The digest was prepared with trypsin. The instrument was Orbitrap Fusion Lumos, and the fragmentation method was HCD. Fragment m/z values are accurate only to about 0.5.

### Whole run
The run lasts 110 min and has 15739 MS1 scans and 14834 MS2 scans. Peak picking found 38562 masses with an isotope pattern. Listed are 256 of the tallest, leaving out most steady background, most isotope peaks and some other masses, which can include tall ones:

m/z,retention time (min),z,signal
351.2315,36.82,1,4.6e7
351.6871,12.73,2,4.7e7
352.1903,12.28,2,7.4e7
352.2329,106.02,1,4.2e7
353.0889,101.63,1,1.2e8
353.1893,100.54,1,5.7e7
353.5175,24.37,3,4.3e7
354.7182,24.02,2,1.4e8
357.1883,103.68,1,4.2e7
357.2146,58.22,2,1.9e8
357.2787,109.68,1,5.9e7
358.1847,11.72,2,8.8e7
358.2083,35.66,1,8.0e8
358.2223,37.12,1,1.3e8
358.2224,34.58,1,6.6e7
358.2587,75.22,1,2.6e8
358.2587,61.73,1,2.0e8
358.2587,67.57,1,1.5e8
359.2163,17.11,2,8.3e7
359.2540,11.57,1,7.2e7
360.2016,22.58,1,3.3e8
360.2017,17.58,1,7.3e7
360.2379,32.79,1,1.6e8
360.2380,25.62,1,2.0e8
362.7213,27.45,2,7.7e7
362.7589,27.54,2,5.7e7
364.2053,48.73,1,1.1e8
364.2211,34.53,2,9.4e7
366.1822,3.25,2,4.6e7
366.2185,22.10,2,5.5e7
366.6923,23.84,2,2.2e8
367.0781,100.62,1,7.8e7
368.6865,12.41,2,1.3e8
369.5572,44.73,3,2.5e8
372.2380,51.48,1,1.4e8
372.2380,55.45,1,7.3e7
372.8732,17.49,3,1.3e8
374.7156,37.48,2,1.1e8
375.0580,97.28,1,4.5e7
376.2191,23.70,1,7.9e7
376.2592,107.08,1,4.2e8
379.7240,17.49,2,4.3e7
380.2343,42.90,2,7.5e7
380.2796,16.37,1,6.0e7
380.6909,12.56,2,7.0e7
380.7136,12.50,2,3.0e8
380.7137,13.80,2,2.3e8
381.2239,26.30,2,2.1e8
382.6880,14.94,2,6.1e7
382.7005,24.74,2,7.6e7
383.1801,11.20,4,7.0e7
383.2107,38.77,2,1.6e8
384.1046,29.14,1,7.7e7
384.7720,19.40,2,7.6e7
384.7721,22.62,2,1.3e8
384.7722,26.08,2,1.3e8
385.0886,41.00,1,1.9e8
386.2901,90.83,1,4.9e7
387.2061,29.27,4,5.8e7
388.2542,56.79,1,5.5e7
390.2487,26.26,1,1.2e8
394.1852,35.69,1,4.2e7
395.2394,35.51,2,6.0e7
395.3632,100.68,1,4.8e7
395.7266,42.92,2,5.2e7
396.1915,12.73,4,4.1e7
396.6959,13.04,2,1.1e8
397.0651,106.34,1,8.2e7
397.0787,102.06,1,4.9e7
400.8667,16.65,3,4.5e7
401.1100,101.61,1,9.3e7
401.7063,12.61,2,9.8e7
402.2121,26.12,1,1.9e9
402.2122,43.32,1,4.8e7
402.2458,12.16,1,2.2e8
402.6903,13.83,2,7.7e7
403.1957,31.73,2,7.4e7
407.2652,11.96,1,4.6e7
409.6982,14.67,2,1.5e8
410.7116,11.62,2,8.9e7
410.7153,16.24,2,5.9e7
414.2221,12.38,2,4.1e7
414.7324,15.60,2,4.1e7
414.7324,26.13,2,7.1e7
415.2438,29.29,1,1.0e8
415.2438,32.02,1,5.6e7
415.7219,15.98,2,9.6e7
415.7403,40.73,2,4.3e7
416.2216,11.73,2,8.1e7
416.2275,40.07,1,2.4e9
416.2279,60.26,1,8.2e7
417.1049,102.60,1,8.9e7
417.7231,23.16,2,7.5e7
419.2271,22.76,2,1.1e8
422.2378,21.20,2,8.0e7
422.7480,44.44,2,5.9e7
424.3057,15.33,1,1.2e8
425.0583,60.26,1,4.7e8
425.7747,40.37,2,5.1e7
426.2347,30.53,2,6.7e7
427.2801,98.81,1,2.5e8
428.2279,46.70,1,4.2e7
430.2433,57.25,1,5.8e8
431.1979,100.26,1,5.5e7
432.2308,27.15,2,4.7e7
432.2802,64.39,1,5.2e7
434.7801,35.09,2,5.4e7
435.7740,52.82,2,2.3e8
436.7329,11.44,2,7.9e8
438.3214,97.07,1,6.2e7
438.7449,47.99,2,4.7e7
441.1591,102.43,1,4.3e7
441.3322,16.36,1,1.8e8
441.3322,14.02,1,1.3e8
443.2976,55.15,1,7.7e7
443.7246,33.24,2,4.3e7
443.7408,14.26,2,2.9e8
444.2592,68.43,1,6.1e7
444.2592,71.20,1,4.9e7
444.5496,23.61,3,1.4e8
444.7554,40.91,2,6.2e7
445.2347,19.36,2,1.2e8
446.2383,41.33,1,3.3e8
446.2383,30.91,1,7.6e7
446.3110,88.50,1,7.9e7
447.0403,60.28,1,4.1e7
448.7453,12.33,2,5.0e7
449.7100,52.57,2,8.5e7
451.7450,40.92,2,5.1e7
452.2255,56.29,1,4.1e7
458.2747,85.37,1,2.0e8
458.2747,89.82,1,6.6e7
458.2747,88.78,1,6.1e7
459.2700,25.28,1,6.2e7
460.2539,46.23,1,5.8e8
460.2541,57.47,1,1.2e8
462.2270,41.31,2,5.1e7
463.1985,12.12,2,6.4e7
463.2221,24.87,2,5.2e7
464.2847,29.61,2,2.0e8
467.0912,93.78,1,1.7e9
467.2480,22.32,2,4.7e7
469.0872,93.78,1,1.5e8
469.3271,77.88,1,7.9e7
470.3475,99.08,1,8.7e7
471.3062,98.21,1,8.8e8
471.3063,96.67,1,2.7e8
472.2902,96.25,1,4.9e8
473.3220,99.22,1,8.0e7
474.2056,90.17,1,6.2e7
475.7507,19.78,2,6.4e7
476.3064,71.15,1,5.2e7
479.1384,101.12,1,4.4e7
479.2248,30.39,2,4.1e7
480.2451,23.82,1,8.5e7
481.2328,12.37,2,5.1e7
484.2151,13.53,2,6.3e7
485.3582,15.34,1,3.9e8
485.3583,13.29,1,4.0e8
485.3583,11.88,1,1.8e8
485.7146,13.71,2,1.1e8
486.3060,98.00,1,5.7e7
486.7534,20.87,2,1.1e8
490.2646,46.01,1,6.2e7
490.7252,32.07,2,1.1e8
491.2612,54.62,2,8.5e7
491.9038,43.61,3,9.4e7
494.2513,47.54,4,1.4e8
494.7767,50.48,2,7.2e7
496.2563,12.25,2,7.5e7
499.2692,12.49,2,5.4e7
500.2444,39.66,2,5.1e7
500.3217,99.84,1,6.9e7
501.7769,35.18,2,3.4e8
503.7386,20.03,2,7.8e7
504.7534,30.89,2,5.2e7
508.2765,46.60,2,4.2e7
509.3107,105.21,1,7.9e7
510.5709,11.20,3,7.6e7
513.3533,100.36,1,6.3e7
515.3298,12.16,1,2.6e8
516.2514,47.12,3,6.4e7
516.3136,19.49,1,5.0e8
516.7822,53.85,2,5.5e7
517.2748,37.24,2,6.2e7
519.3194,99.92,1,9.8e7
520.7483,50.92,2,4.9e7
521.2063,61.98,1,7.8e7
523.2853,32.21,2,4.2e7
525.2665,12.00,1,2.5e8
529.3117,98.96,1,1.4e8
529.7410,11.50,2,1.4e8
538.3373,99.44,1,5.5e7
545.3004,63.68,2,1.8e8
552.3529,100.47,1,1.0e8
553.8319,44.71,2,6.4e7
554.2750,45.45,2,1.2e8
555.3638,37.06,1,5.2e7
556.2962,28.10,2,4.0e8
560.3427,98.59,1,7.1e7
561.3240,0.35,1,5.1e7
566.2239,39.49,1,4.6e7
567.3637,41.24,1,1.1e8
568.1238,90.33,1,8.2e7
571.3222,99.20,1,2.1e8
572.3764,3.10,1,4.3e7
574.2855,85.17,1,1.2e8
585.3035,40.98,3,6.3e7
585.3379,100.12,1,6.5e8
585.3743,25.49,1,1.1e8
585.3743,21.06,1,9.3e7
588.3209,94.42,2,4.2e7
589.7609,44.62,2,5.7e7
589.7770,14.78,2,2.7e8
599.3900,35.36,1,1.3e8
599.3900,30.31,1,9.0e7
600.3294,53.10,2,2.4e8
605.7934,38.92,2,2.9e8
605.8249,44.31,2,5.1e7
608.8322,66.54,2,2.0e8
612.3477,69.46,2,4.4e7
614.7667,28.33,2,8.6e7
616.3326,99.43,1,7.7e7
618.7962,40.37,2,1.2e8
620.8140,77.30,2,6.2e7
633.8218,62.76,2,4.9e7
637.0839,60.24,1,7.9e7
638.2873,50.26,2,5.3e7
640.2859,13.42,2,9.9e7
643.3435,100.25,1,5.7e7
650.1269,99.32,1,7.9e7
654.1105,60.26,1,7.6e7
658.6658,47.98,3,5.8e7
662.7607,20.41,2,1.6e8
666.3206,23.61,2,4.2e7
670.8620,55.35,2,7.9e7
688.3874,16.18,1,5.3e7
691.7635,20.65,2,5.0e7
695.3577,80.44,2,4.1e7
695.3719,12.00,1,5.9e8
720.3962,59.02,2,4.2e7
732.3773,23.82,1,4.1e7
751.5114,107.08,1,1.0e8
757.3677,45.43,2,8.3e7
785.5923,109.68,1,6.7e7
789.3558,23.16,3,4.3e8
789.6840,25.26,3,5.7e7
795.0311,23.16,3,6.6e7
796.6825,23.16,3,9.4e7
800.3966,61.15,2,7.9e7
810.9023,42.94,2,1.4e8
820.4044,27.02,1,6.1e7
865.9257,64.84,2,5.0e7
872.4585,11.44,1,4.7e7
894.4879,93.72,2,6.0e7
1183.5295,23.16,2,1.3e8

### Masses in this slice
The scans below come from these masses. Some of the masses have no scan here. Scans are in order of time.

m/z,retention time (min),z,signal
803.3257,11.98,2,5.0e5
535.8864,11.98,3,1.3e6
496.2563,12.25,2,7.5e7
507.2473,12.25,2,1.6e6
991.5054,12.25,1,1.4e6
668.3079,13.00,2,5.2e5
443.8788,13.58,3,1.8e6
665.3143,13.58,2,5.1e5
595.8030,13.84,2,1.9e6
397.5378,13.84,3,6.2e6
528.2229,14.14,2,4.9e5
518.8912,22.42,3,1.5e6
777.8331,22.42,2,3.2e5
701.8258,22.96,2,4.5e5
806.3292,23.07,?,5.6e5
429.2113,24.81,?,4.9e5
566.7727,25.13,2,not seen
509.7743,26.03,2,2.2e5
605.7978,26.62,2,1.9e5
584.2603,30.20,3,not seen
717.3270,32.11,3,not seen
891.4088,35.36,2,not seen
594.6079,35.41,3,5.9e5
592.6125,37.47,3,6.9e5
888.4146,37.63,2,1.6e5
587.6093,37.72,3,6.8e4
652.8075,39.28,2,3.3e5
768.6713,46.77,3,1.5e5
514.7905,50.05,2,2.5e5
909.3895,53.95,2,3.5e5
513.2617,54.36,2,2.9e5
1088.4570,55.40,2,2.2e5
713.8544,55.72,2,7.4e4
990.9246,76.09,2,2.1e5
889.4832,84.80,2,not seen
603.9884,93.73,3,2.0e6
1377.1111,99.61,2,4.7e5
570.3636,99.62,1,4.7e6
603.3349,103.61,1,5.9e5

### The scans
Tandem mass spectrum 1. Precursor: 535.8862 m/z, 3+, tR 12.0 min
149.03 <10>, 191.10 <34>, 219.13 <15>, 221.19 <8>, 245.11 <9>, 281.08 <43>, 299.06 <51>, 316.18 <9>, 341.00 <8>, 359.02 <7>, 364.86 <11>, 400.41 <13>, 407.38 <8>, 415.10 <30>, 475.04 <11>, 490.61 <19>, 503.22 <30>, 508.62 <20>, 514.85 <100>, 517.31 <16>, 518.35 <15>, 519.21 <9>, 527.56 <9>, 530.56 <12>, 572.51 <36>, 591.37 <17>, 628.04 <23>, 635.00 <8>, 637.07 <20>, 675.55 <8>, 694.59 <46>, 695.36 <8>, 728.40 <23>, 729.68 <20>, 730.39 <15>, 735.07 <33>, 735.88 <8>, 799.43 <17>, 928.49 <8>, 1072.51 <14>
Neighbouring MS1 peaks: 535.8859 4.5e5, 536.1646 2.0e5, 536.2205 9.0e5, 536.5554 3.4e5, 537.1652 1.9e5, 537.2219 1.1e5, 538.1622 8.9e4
Marked peaks:
m/z 591.37: y5
m/z 728.40: y6
m/z 364.86: y6^2
m/z 799.43: y7
m/z 400.41: y7^2
m/z 928.49: y8
m/z 1072.51: y10
m/z 572.51: y11^2
m/z 637.07: y12^2
m/z 694.59: y13^2
m/z 729.68: y14^2
m/z 219.13: b2
m/z 628.04: y12-18^2
m/z 316.18: b3-18
m/z 735.07: b14-18^2
m/z 191.10: a2
m/z 508.62: y9^2 or b10^2
First choice: M[Oxidation]ADEAGSEAHREGET
Confidence: 99%

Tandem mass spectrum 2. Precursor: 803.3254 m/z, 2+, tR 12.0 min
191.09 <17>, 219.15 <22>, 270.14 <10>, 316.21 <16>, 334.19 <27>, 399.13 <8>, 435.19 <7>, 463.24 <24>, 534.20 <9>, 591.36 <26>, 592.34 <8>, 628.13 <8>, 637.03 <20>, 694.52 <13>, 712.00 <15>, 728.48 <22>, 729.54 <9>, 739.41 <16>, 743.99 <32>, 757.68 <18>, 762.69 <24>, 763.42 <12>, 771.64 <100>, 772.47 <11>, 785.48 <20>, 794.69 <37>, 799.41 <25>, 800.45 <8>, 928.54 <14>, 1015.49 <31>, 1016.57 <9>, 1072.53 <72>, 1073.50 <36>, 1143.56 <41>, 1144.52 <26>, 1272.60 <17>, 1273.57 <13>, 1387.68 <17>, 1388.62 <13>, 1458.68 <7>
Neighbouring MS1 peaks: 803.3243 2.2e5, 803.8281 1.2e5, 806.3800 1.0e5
The same neutral mass as scan 1, in a different charge state and at about the same time. Recurring here: scan 1's b2, y6, y7, y8, y10, y12^2 and y13^2.
Marked peaks:
m/z 728.48: y6
m/z 799.41: y7
m/z 928.54: y8
m/z 1015.49: y9
m/z 1072.53: y10
m/z 1143.56: y11
m/z 1272.60: y12
m/z 637.03: y12^2
m/z 1387.68: y13
m/z 694.52: y13^2
m/z 219.15: b2
m/z 334.19: b3
m/z 463.24: b4
m/z 534.20: b5
m/z 743.99: b14^2
m/z 628.13: y12-18^2
m/z 316.21: b3-18
m/z 191.09: a2
m/z 591.36: y5 or b6
m/z 794.69: precursor-18^2
m/z 729.54: y6 M+1
m/z 800.45: y7 M+1
m/z 1016.57: y9 M+1
m/z 1073.50: y10 M+1
m/z 1144.52: y11 M+1
m/z 1273.57: y12 M+1
m/z 1388.62: y13 M+1
First choice: M[Oxidation]ADEAGSEAHREGET
Confidence: 99%

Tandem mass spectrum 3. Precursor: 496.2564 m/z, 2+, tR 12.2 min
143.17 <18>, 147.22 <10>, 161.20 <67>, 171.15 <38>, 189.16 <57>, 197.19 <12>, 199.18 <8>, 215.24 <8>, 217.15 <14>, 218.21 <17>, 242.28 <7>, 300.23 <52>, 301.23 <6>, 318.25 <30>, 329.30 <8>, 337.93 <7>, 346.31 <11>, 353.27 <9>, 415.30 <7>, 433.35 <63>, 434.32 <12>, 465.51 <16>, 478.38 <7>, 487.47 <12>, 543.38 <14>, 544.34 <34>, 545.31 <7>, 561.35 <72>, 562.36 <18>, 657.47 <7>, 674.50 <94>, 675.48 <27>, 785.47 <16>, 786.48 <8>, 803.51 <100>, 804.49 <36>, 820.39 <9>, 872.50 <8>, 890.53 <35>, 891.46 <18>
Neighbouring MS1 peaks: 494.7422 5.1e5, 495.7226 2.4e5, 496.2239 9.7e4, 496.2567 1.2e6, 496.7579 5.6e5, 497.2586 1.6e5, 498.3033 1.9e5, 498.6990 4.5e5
Marked peaks:
m/z 147.22: y1
m/z 218.21: y2
m/z 346.31: y3
m/z 433.35: y4
m/z 217.15: y4^2
m/z 561.35: y5
m/z 674.50: y6
m/z 337.93: y6^2
m/z 803.51: y7
m/z 890.53: y8
m/z 189.16: b2
m/z 318.25: b3
m/z 329.30: y3-17
m/z 415.30: y4-18
m/z 543.38: y5-18
m/z 544.34: y5-17
m/z 657.47: y6-17
m/z 785.47: y7-18
m/z 872.50: y8-18
m/z 171.15: b2-18
m/z 300.23: b3-18
m/z 161.20: a2
m/z 487.47: precursor-18^2
m/z 434.32: y4 M+1
m/z 545.31: y5-17 M+1
m/z 562.36: y5 M+1
m/z 675.48: y6 M+1
m/z 804.49: y7 M+1
m/z 891.46: y8 M+1
First choice: TSEIQSQAK
Confidence: 99%

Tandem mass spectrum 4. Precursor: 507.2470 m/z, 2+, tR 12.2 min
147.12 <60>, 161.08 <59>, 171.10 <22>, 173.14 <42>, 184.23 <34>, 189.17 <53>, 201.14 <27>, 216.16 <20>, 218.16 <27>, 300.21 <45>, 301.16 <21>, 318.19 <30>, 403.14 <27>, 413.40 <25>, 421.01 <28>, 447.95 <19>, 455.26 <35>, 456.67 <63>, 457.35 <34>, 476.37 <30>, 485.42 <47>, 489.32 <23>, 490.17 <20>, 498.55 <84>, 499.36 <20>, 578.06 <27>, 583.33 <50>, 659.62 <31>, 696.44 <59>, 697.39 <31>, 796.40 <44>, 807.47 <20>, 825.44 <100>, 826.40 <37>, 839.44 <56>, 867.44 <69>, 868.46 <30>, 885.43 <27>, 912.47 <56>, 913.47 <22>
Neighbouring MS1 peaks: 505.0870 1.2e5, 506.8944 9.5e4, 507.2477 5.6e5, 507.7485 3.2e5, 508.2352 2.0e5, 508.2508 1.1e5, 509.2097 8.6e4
Marked peaks: none
First choice: unknown

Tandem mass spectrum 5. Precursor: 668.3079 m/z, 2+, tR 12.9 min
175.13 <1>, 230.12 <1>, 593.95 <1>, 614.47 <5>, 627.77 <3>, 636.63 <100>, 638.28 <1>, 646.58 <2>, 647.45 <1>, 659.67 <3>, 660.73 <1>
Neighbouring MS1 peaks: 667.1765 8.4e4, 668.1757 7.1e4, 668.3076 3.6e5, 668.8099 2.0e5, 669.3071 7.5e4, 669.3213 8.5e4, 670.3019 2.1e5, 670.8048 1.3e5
Marked peaks: none
First choice: no peptide assigned

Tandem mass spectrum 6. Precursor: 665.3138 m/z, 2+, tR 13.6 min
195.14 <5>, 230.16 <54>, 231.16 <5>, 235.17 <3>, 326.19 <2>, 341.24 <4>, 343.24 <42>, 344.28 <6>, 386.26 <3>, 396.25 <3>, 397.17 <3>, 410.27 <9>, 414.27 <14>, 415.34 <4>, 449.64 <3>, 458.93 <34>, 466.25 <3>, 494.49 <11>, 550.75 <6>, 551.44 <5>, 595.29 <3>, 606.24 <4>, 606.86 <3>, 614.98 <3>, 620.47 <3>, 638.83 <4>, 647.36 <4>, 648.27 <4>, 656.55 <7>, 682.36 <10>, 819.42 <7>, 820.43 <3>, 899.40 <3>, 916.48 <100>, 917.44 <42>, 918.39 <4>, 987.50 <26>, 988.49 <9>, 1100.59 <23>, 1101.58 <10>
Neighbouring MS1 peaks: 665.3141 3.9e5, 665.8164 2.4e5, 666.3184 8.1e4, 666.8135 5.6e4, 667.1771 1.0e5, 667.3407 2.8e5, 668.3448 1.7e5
Marked peaks:
m/z 466.25: y3
m/z 595.29: y4
m/z 682.36: y5
m/z 819.42: y6
m/z 410.27: y6^2
m/z 916.48: y7
m/z 458.93: y7^2
m/z 987.50: y8
m/z 494.49: y8^2
m/z 1100.59: y9
m/z 550.75: y9^2
m/z 614.98: y10^2
m/z 230.16: b2
m/z 343.24: b3
m/z 414.27: b4
m/z 648.27: b6
m/z 899.40: y7-17
m/z 326.19: b3-17
m/z 396.25: b4-18
m/z 386.26: a4
m/z 620.47: a6
m/z 656.55: precursor-18^2
m/z 415.34: b4 M+1
m/z 820.43: y6 M+1
m/z 917.44: y7 M+1
m/z 988.49: y8 M+1
m/z 1101.58: y9 M+1
First choice: TQLAPHSEQM[Dioxidation]R
Confidence: 85%

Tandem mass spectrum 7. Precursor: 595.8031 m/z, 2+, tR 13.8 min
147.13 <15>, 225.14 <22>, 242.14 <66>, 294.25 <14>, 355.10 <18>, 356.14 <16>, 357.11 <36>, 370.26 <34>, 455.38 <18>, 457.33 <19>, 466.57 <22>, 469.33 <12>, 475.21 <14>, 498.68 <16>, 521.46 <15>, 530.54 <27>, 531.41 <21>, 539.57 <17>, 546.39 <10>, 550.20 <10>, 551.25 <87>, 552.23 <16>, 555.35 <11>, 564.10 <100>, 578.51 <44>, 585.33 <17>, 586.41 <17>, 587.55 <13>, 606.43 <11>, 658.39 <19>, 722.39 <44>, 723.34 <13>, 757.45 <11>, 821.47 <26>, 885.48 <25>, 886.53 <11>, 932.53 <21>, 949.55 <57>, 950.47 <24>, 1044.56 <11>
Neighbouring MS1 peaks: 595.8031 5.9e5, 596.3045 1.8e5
Marked peaks:
m/z 147.13: y1
m/z 294.25: y2
m/z 457.33: y3
m/z 585.33: y4
m/z 722.39: y5
m/z 821.47: y6
m/z 949.55: y7
m/z 475.21: y7^2
m/z 539.57: y8^2
m/z 242.14: b2
m/z 370.26: b3
m/z 469.33: b4
m/z 606.43: b5
m/z 1044.56: b8
m/z 932.53: y7-17
m/z 225.14: b2-17
m/z 723.34: y5 M+1
m/z 950.47: y7 M+1
First choice: LQQVHQYM[Oxidation]K
Confidence: 99%

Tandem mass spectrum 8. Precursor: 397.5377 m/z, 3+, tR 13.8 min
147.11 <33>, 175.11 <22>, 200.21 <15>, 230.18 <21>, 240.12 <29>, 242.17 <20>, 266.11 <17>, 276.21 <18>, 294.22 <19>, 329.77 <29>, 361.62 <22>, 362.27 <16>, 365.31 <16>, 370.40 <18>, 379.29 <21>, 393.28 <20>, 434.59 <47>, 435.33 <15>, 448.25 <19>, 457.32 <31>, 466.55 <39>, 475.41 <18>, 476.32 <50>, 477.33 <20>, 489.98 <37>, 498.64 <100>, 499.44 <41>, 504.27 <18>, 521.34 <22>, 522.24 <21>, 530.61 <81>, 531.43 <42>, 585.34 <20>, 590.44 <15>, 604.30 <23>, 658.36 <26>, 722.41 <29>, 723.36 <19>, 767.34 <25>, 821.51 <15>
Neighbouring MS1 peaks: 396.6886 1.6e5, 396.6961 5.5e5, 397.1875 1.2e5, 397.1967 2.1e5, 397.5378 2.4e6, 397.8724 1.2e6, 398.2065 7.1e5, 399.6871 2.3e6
The same neutral mass as scan 7, in a different charge state and at about the same time. Shared peaks include scan 7's b3, y1, y2, y3, y4, y5, y6 and y7^2.
Marked peaks:
m/z 147.11: y1
m/z 294.22: y2
m/z 457.32: y3
m/z 585.34: y4
m/z 722.41: y5
m/z 361.62: y5^2
m/z 821.51: y6
m/z 475.41: y7^2
m/z 242.17: b2
m/z 370.40: b3
m/z 276.21: y2-18
First choice: LQQVHQYM[Oxidation]K
Confidence: 99%

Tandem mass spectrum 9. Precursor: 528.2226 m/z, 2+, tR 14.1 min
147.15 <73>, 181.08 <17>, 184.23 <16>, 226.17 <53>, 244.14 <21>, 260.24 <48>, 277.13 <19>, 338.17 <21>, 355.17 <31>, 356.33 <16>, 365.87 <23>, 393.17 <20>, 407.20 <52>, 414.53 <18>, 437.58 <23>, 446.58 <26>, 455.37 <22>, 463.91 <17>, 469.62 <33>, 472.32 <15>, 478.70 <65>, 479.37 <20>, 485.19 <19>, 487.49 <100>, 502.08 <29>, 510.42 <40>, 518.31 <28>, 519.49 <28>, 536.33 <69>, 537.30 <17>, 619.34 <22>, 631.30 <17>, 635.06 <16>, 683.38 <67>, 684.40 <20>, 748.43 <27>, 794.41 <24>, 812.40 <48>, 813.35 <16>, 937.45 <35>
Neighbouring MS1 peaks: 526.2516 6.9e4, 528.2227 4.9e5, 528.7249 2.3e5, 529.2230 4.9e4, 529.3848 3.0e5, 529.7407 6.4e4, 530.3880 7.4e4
Marked peaks:
m/z 147.15: y1
m/z 260.24: y2
m/z 407.20: y3
m/z 536.33: y4
m/z 683.38: y5
m/z 812.40: y6
m/z 463.91: y7^2
m/z 244.14: b2
m/z 518.31: y4-18
m/z 794.41: y6-18
m/z 226.17: b2-18
m/z 355.17: b3-18
m/z 631.30: b5-18
m/z 519.49: precursor-18^2
m/z 537.30: y4 M+1
m/z 684.40: y5 M+1
m/z 813.35: y6 M+1
First choice: ENEM[Oxidation]EM[Oxidation]IK
Confidence: 99%

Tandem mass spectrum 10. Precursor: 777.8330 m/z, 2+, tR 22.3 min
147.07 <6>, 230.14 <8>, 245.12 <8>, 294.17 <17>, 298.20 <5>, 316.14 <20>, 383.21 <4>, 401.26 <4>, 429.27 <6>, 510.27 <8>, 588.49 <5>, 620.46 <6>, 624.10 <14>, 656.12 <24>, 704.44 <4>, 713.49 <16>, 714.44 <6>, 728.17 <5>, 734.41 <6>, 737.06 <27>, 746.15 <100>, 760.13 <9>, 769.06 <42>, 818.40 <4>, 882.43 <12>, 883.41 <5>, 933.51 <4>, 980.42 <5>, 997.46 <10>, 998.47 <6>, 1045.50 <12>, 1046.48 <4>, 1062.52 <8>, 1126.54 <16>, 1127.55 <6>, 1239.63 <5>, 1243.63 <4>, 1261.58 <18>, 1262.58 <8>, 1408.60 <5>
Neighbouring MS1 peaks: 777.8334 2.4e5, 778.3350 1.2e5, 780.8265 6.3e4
Marked peaks:
m/z 147.07: y1
m/z 294.17: y2
m/z 510.27: y4
m/z 882.43: y7
m/z 997.46: y8
m/z 1126.54: y9
m/z 1239.63: y10
m/z 620.46: y10^2
m/z 656.12: y11^2
m/z 713.49: y12^2
m/z 245.12: b2
m/z 316.14: b3
m/z 429.27: b4
m/z 1045.50: b9
m/z 1261.58: b11
m/z 980.42: y8-17
m/z 704.44: y12-18^2
m/z 298.20: b3-18
m/z 1243.63: b11-18
m/z 401.26: a4
m/z 769.06: precursor-18^2
m/z 883.41: y7 M+1
m/z 998.47: y8 M+1
m/z 1046.48: b9 M+1
m/z 1127.55: y9 M+1
m/z 1262.58: b11 M+1
First choice: EDALEDTRDSEM[Oxidation]K
Confidence: 99%

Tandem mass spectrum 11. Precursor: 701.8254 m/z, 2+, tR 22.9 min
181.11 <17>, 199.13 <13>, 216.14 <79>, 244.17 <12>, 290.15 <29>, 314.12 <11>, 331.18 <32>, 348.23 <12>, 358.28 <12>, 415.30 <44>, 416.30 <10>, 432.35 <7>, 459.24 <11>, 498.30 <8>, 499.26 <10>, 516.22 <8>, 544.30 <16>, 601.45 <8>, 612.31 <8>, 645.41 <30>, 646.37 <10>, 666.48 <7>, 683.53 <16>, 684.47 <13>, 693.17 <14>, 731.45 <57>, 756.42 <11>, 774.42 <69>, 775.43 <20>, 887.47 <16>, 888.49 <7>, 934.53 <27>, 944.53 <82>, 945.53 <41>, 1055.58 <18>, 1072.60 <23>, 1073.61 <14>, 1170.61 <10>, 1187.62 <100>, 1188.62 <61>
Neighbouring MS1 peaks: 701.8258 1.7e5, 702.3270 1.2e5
Marked peaks:
m/z 358.28: y3
m/z 415.30: y4
m/z 544.30: y5
m/z 645.41: y6
m/z 774.42: y7
m/z 887.47: y8
m/z 944.53: y9
m/z 1072.60: y10
m/z 1187.62: y11
m/z 216.14: b2
m/z 331.18: b3
m/z 459.24: b4
m/z 516.22: b5
m/z 244.17: y2-17
m/z 756.42: y7-18
m/z 1055.58: y10-17
m/z 1170.61: y11-17
m/z 199.13: b2-17
m/z 314.12: b3-17
m/z 498.30: b5-18
m/z 499.26: b5-17
m/z 612.31: b6-17
m/z 601.45: a6
m/z 693.17: precursor-18^2
m/z 416.30: y4 M+1
m/z 646.37: y6 M+1
m/z 775.43: y7 M+1
m/z 888.49: y8 M+1
m/z 945.53: y9 M+1
m/z 1073.61: y10 M+1
m/z 1188.62: y11 M+1
First choice: SQDQGIETEGPNK
Confidence: 99%

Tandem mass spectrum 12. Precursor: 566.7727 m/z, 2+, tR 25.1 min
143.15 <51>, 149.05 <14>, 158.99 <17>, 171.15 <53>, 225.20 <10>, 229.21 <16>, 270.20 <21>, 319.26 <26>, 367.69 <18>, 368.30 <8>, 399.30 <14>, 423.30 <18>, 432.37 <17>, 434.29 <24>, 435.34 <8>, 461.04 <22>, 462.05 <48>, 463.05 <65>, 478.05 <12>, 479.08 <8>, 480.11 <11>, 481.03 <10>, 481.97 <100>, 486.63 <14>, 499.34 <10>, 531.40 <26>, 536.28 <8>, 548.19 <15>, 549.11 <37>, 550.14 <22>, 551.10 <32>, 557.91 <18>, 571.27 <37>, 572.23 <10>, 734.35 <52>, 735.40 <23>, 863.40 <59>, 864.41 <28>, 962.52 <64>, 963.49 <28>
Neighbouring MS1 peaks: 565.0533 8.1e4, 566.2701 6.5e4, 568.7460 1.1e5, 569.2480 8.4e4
Marked peaks:
m/z 319.26: y3
m/z 434.29: y4
m/z 571.27: y5
m/z 734.35: y6
m/z 367.69: y6^2
m/z 863.40: y7
m/z 432.37: y7^2
m/z 962.52: y8
m/z 481.97: y8^2
m/z 531.40: y9^2
m/z 171.15: b2
m/z 270.20: b3
m/z 399.30: b4
m/z 143.15: a2
m/z 557.91: precursor-18^2
m/z 435.34: y4 M+1
m/z 572.23: y5 M+1
m/z 735.40: y6 M+1
m/z 864.41: y7 M+1
m/z 963.49: y8 M+1
First choice: AVVEYHDGSR
Confidence: 99%

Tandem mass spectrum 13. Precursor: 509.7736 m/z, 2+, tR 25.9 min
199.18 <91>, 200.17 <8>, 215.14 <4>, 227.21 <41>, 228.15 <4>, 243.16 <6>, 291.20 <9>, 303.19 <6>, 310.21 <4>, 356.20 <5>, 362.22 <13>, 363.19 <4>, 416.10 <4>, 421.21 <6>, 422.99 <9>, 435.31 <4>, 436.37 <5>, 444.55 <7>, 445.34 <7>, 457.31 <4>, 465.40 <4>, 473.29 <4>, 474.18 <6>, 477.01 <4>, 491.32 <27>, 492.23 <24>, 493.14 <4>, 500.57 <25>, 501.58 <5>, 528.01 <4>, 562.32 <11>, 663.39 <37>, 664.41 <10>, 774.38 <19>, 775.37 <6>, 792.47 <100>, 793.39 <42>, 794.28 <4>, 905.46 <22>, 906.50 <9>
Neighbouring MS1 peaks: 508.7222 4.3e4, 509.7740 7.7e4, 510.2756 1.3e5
Marked peaks:
m/z 291.20: y3
m/z 362.22: y4
m/z 491.32: y5
m/z 562.32: y6
m/z 663.39: y7
m/z 792.47: y8
m/z 905.46: y9
m/z 227.21: b2
m/z 356.20: b3
m/z 457.31: b4
m/z 473.29: y5-18
m/z 474.18: y5-17
m/z 774.38: y8-18
m/z 199.18: a2
m/z 500.57: precursor-18^2
m/z 363.19: y4 M+1
m/z 664.41: y7 M+1
m/z 793.39: y8 M+1
m/z 906.50: y9 M+1
First choice: LLETAEAGSK
Confidence: 99%

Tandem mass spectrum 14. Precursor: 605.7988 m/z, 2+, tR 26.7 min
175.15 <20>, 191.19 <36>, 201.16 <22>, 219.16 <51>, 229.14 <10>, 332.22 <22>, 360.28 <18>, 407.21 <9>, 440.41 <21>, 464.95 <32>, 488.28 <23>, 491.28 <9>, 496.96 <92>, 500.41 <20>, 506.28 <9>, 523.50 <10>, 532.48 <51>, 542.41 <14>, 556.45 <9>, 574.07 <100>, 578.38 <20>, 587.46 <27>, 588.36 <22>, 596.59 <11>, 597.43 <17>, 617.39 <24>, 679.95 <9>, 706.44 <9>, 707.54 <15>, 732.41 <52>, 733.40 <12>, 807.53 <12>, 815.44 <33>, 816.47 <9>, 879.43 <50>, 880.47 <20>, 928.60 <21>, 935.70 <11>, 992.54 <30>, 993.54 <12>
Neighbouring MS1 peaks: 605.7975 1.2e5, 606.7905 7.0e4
Marked peaks:
m/z 175.15: y1
m/z 360.28: y3
m/z 488.28: y4
m/z 617.39: y5
m/z 732.41: y6
m/z 879.43: y7
m/z 440.41: y7^2
m/z 992.54: y8
m/z 496.96: y8^2
m/z 532.48: y9^2
m/z 219.16: b2
m/z 332.22: b3
m/z 201.16: b2-18
m/z 191.19: a2
m/z 733.40: y6 M+1
m/z 880.47: y7 M+1
m/z 993.54: y8 M+1
First choice: FALM[Oxidation]DEQGKR
Confidence: 99%

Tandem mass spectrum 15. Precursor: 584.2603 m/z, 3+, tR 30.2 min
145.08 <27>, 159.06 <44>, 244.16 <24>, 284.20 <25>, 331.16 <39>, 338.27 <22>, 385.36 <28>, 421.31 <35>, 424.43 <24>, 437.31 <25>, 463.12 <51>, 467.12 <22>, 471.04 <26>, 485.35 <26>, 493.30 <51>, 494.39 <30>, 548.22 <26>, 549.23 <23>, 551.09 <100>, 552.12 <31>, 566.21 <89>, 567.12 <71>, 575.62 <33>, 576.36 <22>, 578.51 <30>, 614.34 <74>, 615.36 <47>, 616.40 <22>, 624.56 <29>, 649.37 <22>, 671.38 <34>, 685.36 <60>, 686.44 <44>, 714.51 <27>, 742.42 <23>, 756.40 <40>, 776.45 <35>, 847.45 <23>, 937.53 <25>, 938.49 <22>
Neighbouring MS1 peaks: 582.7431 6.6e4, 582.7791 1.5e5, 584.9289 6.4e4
Marked peaks: none
First choice: no reliable match

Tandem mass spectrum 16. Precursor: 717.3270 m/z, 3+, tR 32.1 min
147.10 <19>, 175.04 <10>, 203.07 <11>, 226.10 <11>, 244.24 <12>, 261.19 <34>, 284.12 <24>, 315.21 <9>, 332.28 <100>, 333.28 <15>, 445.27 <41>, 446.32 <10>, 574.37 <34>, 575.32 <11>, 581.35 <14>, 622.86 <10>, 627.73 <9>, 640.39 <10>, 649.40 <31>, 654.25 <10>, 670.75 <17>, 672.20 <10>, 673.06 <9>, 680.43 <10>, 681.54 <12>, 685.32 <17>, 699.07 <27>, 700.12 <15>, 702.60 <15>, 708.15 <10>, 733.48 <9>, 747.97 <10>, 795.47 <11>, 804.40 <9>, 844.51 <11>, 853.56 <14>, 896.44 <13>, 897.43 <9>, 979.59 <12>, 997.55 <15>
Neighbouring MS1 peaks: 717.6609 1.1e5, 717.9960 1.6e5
Marked peaks:
m/z 147.10: y1
m/z 261.19: y2
m/z 332.28: y3
m/z 445.27: y4
m/z 574.37: y5
m/z 627.73: y11^2
m/z 804.40: y14^2
m/z 203.07: b2
m/z 680.43: b6
m/z 896.44: b8
m/z 997.55: b9
m/z 649.40: b12^2
m/z 315.21: y3-17
m/z 284.12: b3-18
m/z 640.39: b12-18^2
m/z 844.51: b15-18^2
m/z 175.04: a2
m/z 795.47: b7 or y14-18^2
m/z 853.56: b15^2 or y7
m/z 446.32: y4 M+1
m/z 575.32: y5 M+1
m/z 897.43: b8 M+1
First choice: DSVQIHDTTGKDC[+47.9847]QEIANK
Confidence: 40%

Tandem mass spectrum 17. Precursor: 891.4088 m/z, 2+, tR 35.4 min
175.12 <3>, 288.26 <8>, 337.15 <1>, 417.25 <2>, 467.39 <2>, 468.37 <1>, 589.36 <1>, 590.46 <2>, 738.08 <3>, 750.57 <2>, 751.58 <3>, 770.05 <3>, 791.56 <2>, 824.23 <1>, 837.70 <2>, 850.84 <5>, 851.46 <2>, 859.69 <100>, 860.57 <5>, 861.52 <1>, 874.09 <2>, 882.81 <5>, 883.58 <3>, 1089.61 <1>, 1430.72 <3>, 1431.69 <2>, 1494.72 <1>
Marked peaks:
m/z 175.12: y1
m/z 288.26: y2
m/z 417.25: y3
m/z 1494.72: b13
m/z 337.15: a3
First choice: NEVHTM[Oxidation]LGQSTEEIR with a sodium ion in place of a proton (+21.982 Da) (unlocalised)
Confidence: 40%

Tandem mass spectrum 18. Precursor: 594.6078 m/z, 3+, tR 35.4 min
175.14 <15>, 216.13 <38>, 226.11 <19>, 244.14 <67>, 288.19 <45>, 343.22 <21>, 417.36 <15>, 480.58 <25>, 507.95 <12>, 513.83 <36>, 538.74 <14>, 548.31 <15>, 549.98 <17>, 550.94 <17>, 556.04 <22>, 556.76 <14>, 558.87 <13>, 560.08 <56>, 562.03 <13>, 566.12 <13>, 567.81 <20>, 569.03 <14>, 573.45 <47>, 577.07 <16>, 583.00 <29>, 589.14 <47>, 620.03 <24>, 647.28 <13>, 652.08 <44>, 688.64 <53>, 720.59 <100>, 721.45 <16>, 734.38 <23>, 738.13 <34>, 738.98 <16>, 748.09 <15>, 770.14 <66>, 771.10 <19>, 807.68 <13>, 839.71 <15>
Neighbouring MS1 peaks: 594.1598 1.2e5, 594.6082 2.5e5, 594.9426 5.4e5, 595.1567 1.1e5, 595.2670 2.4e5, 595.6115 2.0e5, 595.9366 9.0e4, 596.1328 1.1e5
Marked peaks:
m/z 175.14: y1
m/z 288.19: y2
m/z 417.36: y3
m/z 652.08: y11^2
m/z 720.59: y12^2
m/z 770.14: y13^2
m/z 244.14: b2
m/z 343.22: b3
m/z 748.09: b13^2
m/z 226.11: b2-18
m/z 548.31: b10-18^2
m/z 216.13: a2
m/z 513.83: b9^2 or y13^3
First choice: NEVHTM[Oxidation]LGQSTEEIR, carrying a sodium ion in place of a proton (+21.982 Da) at an undetermined site
Confidence: 90%

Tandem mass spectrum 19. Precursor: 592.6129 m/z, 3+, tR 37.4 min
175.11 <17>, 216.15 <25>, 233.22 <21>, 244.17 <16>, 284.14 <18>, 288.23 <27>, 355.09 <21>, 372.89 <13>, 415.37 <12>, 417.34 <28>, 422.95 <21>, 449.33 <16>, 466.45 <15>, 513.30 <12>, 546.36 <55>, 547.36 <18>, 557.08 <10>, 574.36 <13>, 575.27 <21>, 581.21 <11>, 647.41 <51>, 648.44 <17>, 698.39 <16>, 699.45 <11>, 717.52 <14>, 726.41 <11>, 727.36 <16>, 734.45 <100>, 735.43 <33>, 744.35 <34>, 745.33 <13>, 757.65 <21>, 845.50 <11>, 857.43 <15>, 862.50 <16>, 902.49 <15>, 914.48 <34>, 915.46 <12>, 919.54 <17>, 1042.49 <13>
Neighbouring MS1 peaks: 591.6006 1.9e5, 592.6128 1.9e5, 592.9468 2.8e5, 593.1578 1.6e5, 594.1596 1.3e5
Compared with scan 18, the neutral mass is about 5.98 Da lighter. Recurring here: that scan's b2, y1, y2 and y3. Shifted by that mass, divided by the ion's charge: that scan's y12^2 to 717.52.
Marked peaks:
m/z 175.11: y1
m/z 288.23: y2
m/z 417.34: y3
m/z 546.36: y4
m/z 647.41: y5
m/z 734.45: y6
m/z 862.50: y7
m/z 919.54: y8
m/z 717.52: y12^2
m/z 244.17: b2
m/z 581.21: b5
m/z 744.35: b6
m/z 372.89: b6^2
m/z 857.43: b7
m/z 914.48: b8
m/z 1042.49: b9
m/z 845.50: y7-17
m/z 422.95: y7-18^2
m/z 902.49: y8-17
m/z 726.41: b6-18
m/z 727.36: b6-17
m/z 216.15: a2
m/z 547.36: y4 M+1
m/z 648.44: y5 M+1
m/z 735.43: y6 M+1
m/z 745.33: b6 M+1
m/z 915.46: b8 M+1
First choice: NEVHTM[Dioxidation]LGQSTEEIR
Confidence: 90%

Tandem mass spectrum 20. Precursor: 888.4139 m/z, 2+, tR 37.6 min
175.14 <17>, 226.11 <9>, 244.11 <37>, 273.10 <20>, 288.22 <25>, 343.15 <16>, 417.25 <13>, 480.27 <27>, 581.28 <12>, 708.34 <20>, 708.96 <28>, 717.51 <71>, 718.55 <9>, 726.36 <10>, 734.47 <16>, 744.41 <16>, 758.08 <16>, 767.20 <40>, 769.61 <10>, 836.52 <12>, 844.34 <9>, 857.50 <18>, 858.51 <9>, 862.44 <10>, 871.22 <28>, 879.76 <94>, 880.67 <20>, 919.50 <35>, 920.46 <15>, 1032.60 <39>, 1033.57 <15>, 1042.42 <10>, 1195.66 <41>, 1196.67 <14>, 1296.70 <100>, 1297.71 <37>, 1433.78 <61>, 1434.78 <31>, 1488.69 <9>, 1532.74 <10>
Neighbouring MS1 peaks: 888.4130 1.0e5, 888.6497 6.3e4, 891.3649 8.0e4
Same neutral mass as scan 19, in a different charge state and at about the same time. The peaks in common include that scan's b9, y1, y2, y3, y6, y7, y8 and y12^2.
Marked peaks:
m/z 175.14: y1
m/z 288.22: y2
m/z 417.25: y3
m/z 734.47: y6
m/z 862.44: y7
m/z 919.50: y8
m/z 1032.60: y9
m/z 1195.66: y10
m/z 1296.70: y11
m/z 1433.78: y12
m/z 717.51: y12^2
m/z 1532.74: y13
m/z 767.20: y13^2
m/z 244.11: b2
m/z 343.15: b3
m/z 480.27: b4
m/z 581.28: b5
m/z 744.41: b6
m/z 857.50: b7
m/z 1042.42: b9
m/z 1488.69: b13
m/z 758.08: y13-18^2
m/z 226.11: b2-18
m/z 726.36: b6-18
m/z 879.76: precursor-18^2
m/z 858.51: b7 M+1
m/z 920.46: y8 M+1
m/z 1033.57: y9 M+1
m/z 1196.67: y10 M+1
m/z 1297.71: y11 M+1
m/z 1434.78: y12 M+1
First choice: NEVHTM[Dioxidation]LGQSTEEIR
Confidence: 90%

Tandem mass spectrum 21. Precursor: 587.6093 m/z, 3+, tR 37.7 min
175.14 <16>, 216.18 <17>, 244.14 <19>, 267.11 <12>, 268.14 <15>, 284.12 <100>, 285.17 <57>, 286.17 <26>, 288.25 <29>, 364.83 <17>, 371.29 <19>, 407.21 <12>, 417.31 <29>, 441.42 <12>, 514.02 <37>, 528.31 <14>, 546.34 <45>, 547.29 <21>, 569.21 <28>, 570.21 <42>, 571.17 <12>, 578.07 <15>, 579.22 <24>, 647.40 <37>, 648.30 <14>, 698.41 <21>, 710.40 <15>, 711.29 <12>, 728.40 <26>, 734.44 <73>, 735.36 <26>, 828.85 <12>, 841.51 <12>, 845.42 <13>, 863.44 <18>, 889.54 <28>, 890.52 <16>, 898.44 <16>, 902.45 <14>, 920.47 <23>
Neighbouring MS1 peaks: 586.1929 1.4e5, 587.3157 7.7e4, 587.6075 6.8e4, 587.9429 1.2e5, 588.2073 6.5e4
Against scan 18, the neutral mass is about 21.00 Da lighter. Shared peaks include scan 18's b2, y1, y2 and y3.
Marked peaks:
m/z 175.14: y1
m/z 288.25: y2
m/z 417.31: y3
m/z 546.34: y4
m/z 647.40: y5
m/z 734.44: y6
m/z 863.44: y7
m/z 920.47: y8
m/z 244.14: b2
m/z 728.40: b6
m/z 364.83: b6^2
m/z 841.51: b7
m/z 898.44: b8
m/z 514.02: b9^2
m/z 528.31: y4-18
m/z 845.42: y7-18
m/z 902.45: y8-18
m/z 216.18: a2
m/z 547.29: y4 M+1
m/z 648.30: y5 M+1
m/z 735.36: y6 M+1
First choice: NEVHTM[Oxidation]LGQ[Deamidated]STEEIR
Confidence: 98%

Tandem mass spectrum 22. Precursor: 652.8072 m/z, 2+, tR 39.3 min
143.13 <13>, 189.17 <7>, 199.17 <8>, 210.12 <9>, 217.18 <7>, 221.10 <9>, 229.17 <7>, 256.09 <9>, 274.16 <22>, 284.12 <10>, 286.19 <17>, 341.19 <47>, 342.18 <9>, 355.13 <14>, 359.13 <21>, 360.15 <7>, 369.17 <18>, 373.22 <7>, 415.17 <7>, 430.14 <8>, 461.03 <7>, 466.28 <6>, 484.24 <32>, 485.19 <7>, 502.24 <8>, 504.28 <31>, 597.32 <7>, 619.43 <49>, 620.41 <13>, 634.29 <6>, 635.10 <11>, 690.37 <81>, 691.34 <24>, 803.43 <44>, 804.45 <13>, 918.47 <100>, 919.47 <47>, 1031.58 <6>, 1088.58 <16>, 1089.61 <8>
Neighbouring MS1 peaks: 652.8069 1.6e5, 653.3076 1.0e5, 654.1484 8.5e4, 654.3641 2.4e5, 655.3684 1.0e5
Marked peaks:
m/z 504.28: y4
m/z 619.43: y5
m/z 690.37: y6
m/z 803.43: y7
m/z 918.47: y8
m/z 1031.58: y9
m/z 1088.58: y10
m/z 217.18: b2
m/z 274.16: b3
m/z 502.24: b5
m/z 286.19: y2-17
m/z 199.17: b2-18
m/z 256.09: b3-18
m/z 369.17: b4-18
m/z 484.24: b5-18
m/z 597.32: b6-18
m/z 189.17: a2
m/z 359.13: a4
m/z 620.41: y5 M+1
m/z 691.34: y6 M+1
m/z 804.45: y7 M+1
m/z 919.47: y8 M+1
m/z 1089.61: y10 M+1
First choice: ESGIDLADSNQR
Confidence: 99%

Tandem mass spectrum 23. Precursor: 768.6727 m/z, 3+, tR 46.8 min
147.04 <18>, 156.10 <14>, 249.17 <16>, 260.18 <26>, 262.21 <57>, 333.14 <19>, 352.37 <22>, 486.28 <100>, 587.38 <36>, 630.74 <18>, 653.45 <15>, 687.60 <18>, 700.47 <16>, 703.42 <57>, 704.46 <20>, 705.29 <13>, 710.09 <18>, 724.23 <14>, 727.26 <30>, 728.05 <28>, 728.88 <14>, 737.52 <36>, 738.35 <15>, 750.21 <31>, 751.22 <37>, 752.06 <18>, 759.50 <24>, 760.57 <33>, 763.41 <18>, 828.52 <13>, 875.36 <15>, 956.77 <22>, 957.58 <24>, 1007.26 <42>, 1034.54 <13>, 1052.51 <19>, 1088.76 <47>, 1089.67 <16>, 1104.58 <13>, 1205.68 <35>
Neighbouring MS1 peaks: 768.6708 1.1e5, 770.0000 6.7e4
Marked peaks:
m/z 262.21: y2
m/z 703.42: y7
m/z 352.37: y7^2
m/z 875.36: y17^2
m/z 956.77: y18^2
m/z 1007.26: y19^2
m/z 1088.76: y20^2
m/z 147.04: b2^2
m/z 704.46: y7 M+1
First choice: KYTYNYEAESSSGVPGTADSR, carrying a sodium ion in place of a proton (+21.982 Da) at an undetermined site
Confidence: 40%

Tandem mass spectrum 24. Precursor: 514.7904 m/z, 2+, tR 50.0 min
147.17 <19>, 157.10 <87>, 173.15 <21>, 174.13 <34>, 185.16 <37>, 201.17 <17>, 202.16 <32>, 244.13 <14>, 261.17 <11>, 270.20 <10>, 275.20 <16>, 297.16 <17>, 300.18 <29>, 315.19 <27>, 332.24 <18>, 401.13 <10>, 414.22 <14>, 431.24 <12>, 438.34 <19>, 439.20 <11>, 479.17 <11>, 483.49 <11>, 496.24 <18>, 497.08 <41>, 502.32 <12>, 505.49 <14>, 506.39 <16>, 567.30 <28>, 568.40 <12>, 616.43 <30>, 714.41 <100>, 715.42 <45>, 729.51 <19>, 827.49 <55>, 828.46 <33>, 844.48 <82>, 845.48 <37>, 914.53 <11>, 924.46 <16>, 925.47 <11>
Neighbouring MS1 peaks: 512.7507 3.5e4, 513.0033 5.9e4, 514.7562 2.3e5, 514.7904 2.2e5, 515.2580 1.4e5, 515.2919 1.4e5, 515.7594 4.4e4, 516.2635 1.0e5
Marked peaks:
m/z 147.17: y1
m/z 261.17: y2
m/z 332.24: y3
m/z 431.24: y4
m/z 502.32: y5
m/z 616.43: y6
m/z 729.51: y7
m/z 844.48: y8
m/z 185.16: b2
m/z 300.18: b3
m/z 244.13: y2-17
m/z 315.19: y3-17
m/z 827.49: y8-17
m/z 157.10: a2
m/z 828.46: y8-17 M+1
m/z 845.48: y8 M+1
First choice: ALDLNAVANK
Confidence: 99%

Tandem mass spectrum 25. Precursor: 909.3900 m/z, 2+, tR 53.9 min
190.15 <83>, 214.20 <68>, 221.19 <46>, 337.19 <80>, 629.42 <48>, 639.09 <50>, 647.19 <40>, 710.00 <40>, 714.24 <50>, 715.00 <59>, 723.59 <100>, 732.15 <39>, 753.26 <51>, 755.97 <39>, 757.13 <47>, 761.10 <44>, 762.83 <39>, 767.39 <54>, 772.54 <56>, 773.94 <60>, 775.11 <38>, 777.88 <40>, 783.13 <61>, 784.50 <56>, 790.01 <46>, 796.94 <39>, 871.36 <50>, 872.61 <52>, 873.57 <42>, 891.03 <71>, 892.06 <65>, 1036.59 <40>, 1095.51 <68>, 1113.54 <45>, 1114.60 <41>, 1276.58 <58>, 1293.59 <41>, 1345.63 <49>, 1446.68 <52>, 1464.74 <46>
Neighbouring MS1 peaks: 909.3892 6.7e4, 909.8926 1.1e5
Marked peaks:
m/z 190.15: y2
m/z 337.19: y3
m/z 732.15: y13^2
m/z 647.19: b5
m/z 784.50: b6
m/z 871.36: b7
m/z 1293.59: b11
m/z 629.42: b5-18
m/z 767.39: b6-17
m/z 214.20: a2
First choice: QLNYQHSDGSYSTFGN
Confidence: 99%

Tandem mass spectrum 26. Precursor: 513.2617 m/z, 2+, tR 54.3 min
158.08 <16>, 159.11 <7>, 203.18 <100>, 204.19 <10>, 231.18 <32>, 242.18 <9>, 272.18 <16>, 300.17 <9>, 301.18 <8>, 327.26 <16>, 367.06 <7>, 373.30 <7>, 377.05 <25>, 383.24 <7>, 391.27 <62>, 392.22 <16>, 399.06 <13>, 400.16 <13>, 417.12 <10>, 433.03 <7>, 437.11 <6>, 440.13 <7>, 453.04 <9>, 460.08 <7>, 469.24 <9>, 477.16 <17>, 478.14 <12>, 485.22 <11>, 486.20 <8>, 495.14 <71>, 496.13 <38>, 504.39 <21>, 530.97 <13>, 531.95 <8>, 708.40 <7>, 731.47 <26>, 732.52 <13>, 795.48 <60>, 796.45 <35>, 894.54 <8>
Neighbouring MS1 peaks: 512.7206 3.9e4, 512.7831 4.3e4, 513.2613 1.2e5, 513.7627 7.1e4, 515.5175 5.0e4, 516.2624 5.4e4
Marked peaks:
m/z 391.27: y3
m/z 708.40: y6
m/z 795.48: y7
m/z 894.54: y8
m/z 231.18: b2
m/z 373.30: y3-18
m/z 300.17: b3-18
m/z 203.18: a2
m/z 392.22: y3 M+1
m/z 796.45: y7 M+1
First choice: MVSGFIPM[Oxidation]K
Confidence: 90%
Other candidates: MVSGFIP[Oxidation]MK (5%)
The doubt is over which residue is modified.

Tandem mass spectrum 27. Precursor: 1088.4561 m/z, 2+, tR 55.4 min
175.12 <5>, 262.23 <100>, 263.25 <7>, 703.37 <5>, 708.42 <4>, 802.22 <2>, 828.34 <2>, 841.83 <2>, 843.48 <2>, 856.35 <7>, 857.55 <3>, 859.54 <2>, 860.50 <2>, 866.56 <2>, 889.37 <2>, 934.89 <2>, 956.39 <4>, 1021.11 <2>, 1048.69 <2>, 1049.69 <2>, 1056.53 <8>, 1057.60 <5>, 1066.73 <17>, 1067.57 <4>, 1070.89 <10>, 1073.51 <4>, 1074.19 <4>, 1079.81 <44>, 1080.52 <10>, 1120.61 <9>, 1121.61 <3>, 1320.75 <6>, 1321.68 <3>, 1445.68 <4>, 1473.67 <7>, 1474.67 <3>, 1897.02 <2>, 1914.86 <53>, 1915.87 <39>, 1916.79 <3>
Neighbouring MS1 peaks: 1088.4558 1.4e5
Marked peaks:
m/z 175.12: y1
m/z 262.23: y2
m/z 703.37: y7
m/z 859.54: y9
m/z 1120.61: y12
m/z 1320.75: y14
m/z 956.39: y18^2
m/z 856.35: b6
m/z 1056.53: b8
m/z 1473.67: b13
m/z 1914.86: b18
m/z 828.34: a6
m/z 1445.68: a13
m/z 1079.81: precursor-18^2
m/z 1057.60: b8 M+1
m/z 1121.61: y12 M+1
m/z 1321.68: y14 M+1
m/z 1474.67: b13 M+1
m/z 1915.87: b18 M+1
First choice: YTYNYEAESSSGVPGTADSR and a sodium ion in place of a proton (+21.982 Da), position not fixed by the fragments
Confidence: 40%

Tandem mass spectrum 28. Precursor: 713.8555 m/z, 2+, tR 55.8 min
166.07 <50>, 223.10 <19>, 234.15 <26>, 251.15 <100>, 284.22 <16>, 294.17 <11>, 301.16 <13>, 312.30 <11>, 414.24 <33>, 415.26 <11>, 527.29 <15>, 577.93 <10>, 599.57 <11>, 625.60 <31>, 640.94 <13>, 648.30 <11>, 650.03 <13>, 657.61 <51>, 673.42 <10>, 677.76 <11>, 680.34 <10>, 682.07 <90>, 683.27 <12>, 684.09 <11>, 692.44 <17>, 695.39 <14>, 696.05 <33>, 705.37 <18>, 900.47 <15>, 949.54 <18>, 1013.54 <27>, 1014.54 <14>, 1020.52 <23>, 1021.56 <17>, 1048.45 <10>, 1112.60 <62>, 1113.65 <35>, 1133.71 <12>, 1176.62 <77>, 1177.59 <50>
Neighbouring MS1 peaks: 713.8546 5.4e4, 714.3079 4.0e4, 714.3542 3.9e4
Marked peaks:
m/z 294.17: y2
m/z 673.42: y5
m/z 900.47: y7
m/z 1013.54: y8
m/z 1176.62: y9
m/z 657.61: y10^2
m/z 251.15: b2
m/z 414.24: b3
m/z 527.29: b4
m/z 1020.52: b8
m/z 1133.71: b9
m/z 640.94: b10^2
m/z 648.30: y10-18^2
m/z 234.15: b2-17
m/z 223.10: a2
m/z 415.26: b3 M+1
m/z 1014.54: y8 M+1
m/z 1021.56: b8 M+1
m/z 1177.59: y9 M+1
First choice: IHYLLNEDIM[Oxidation]K with a sodium ion in place of a proton (+21.982 Da); the site is not settled
Confidence: 90%

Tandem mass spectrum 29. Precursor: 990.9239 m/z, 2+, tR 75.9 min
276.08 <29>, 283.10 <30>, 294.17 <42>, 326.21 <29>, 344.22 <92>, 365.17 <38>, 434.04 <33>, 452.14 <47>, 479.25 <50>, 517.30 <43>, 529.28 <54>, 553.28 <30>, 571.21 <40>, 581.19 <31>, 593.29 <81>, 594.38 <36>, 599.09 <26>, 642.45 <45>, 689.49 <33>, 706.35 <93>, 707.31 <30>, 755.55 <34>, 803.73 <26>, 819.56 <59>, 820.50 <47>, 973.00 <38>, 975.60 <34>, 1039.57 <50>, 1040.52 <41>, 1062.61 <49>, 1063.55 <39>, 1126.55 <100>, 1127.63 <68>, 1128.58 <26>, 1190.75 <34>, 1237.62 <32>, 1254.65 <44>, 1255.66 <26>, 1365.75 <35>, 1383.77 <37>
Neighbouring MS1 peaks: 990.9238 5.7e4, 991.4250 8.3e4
Marked peaks:
m/z 294.17: y2
m/z 365.17: y3
m/z 479.25: y4
m/z 593.29: y5
m/z 706.35: y6
m/z 819.56: y7
m/z 1039.57: y9
m/z 1126.55: y10
m/z 1254.65: y11
m/z 276.08: y2-18
m/z 283.10: b3-18
m/z 594.38: y5 M+1
m/z 707.31: y6 M+1
m/z 1040.52: y9 M+1
m/z 1127.63: y10 M+1
m/z 1255.66: y11 M+1
First choice: ENGC[+45.9877]FQQSGYLLNNAM[+15.9949]K selected as M+2
Confidence: 45%
Other candidates: EN[+0.9840]GC[+45.9877]FQQSGYLLNNAM[+15.9949]K selected as M+1 (20%); ENGC[+45.9877]FQQ[+0.9840]SGYLLNNAM[+15.9949]K selected as M+1 (10%); ENGC[+45.9877]FQ[+0.9840]QSGYLLNNAM[+15.9949]K selected as M+1 (5%)
Either deamidation, or the instrument picked a heavier isotope.

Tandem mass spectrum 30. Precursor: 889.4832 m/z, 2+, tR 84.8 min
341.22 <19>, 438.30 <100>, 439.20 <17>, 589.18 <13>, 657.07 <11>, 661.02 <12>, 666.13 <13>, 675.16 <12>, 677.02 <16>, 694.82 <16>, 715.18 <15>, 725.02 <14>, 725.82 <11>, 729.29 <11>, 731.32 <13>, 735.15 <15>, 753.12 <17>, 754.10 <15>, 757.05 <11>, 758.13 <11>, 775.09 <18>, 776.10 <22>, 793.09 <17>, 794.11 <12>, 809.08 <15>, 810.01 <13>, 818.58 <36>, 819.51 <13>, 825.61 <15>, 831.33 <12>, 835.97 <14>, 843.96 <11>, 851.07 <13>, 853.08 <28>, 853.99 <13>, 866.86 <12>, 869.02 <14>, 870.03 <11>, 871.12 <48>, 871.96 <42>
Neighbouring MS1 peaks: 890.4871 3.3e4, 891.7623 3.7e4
Marked peaks: none
First choice: no peptide assigned

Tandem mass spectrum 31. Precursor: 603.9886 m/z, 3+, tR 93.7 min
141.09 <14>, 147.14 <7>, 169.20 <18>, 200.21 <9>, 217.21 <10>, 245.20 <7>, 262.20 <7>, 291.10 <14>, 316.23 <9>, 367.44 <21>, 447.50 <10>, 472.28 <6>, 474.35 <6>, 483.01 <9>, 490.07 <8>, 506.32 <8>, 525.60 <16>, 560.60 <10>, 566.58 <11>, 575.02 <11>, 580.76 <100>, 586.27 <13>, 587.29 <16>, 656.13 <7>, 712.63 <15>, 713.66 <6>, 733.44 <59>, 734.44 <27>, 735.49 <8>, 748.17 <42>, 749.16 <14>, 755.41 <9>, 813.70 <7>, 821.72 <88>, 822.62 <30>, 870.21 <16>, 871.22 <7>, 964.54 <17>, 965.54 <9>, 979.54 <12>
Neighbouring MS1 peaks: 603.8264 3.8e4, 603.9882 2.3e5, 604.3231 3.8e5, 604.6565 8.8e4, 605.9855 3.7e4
Marked peaks: none
First choice: no confident match

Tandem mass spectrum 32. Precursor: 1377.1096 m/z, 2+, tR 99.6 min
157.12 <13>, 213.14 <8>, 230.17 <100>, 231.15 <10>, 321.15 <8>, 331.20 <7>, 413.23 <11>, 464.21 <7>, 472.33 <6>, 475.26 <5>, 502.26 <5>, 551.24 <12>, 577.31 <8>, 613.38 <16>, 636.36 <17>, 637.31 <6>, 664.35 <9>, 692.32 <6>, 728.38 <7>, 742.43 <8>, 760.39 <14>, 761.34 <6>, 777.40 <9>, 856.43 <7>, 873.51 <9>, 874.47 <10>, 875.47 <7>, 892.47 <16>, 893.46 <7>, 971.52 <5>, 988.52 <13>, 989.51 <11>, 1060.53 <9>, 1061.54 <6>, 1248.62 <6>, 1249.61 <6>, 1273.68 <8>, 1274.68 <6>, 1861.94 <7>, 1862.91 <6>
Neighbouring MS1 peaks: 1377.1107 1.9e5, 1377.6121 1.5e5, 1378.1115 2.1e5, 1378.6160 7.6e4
Marked peaks: none
First choice: not identified

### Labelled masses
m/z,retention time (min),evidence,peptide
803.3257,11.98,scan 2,M[Oxidation]ADEAGSEAHREGET
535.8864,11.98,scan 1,M[Oxidation]ADEAGSEAHREGET
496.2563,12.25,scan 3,TSEIQSQAK
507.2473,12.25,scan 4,no label
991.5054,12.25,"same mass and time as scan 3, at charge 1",TSEIQSQAK
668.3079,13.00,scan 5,no label
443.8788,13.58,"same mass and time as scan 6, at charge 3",TQLAPHSEQM[Dioxidation]R
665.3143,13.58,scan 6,TQLAPHSEQM[Dioxidation]R
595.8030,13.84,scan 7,LQQVHQYM[Oxidation]K
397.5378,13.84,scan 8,LQQVHQYM[Oxidation]K
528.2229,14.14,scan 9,ENEM[Oxidation]EM[Oxidation]IK
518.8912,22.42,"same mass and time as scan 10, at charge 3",EDALEDTRDSEM[Oxidation]K
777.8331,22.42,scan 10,EDALEDTRDSEM[Oxidation]K
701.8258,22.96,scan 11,SQDQGIETEGPNK
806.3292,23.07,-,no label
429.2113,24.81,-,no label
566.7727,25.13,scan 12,AVVEYHDGSR
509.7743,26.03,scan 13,LLETAEAGSK
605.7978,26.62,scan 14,FALM[Oxidation]DEQGKR
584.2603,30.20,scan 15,no label
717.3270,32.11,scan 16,DSVQIHDTTGKDC[+47.9847]QEIANK (only a guess)
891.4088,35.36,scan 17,NEVHTM[Oxidation]LGQSTEEIR + a sodium ion in place of a proton (+21.982 Da) (site open) (only a guess)
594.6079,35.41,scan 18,NEVHTM[Oxidation]LGQSTEEIR with a sodium ion in place of a proton (+21.982 Da); the site is not settled
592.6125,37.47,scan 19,NEVHTM[Dioxidation]LGQSTEEIR
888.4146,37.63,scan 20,NEVHTM[Dioxidation]LGQSTEEIR
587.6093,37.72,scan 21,NEVHTM[Oxidation]LGQ[Deamidated]STEEIR
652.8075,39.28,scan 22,ESGIDLADSNQR
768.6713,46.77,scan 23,KYTYNYEAESSSGVPGTADSR with a sodium ion in place of a proton (+21.982 Da) (unlocalised) (only a guess)
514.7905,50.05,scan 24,ALDLNAVANK
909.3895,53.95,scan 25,QLNYQHSDGSYSTFGN
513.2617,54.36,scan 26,MVSGFIPM[Oxidation]K (site uncertain)
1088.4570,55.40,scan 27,YTYNYEAESSSGVPGTADSR with a sodium ion in place of a proton (+21.982 Da); the site is not settled (only a guess)
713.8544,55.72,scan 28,IHYLLNEDIM[Oxidation]K + a sodium ion in place of a proton (+21.982 Da) (site open)
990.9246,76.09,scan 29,ENGC[+45.9877]FQQSGYLLNNAM[+15.9949]K selected as M+2 (uncertain)
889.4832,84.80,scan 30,no label
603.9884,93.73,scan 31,no label
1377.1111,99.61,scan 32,no label
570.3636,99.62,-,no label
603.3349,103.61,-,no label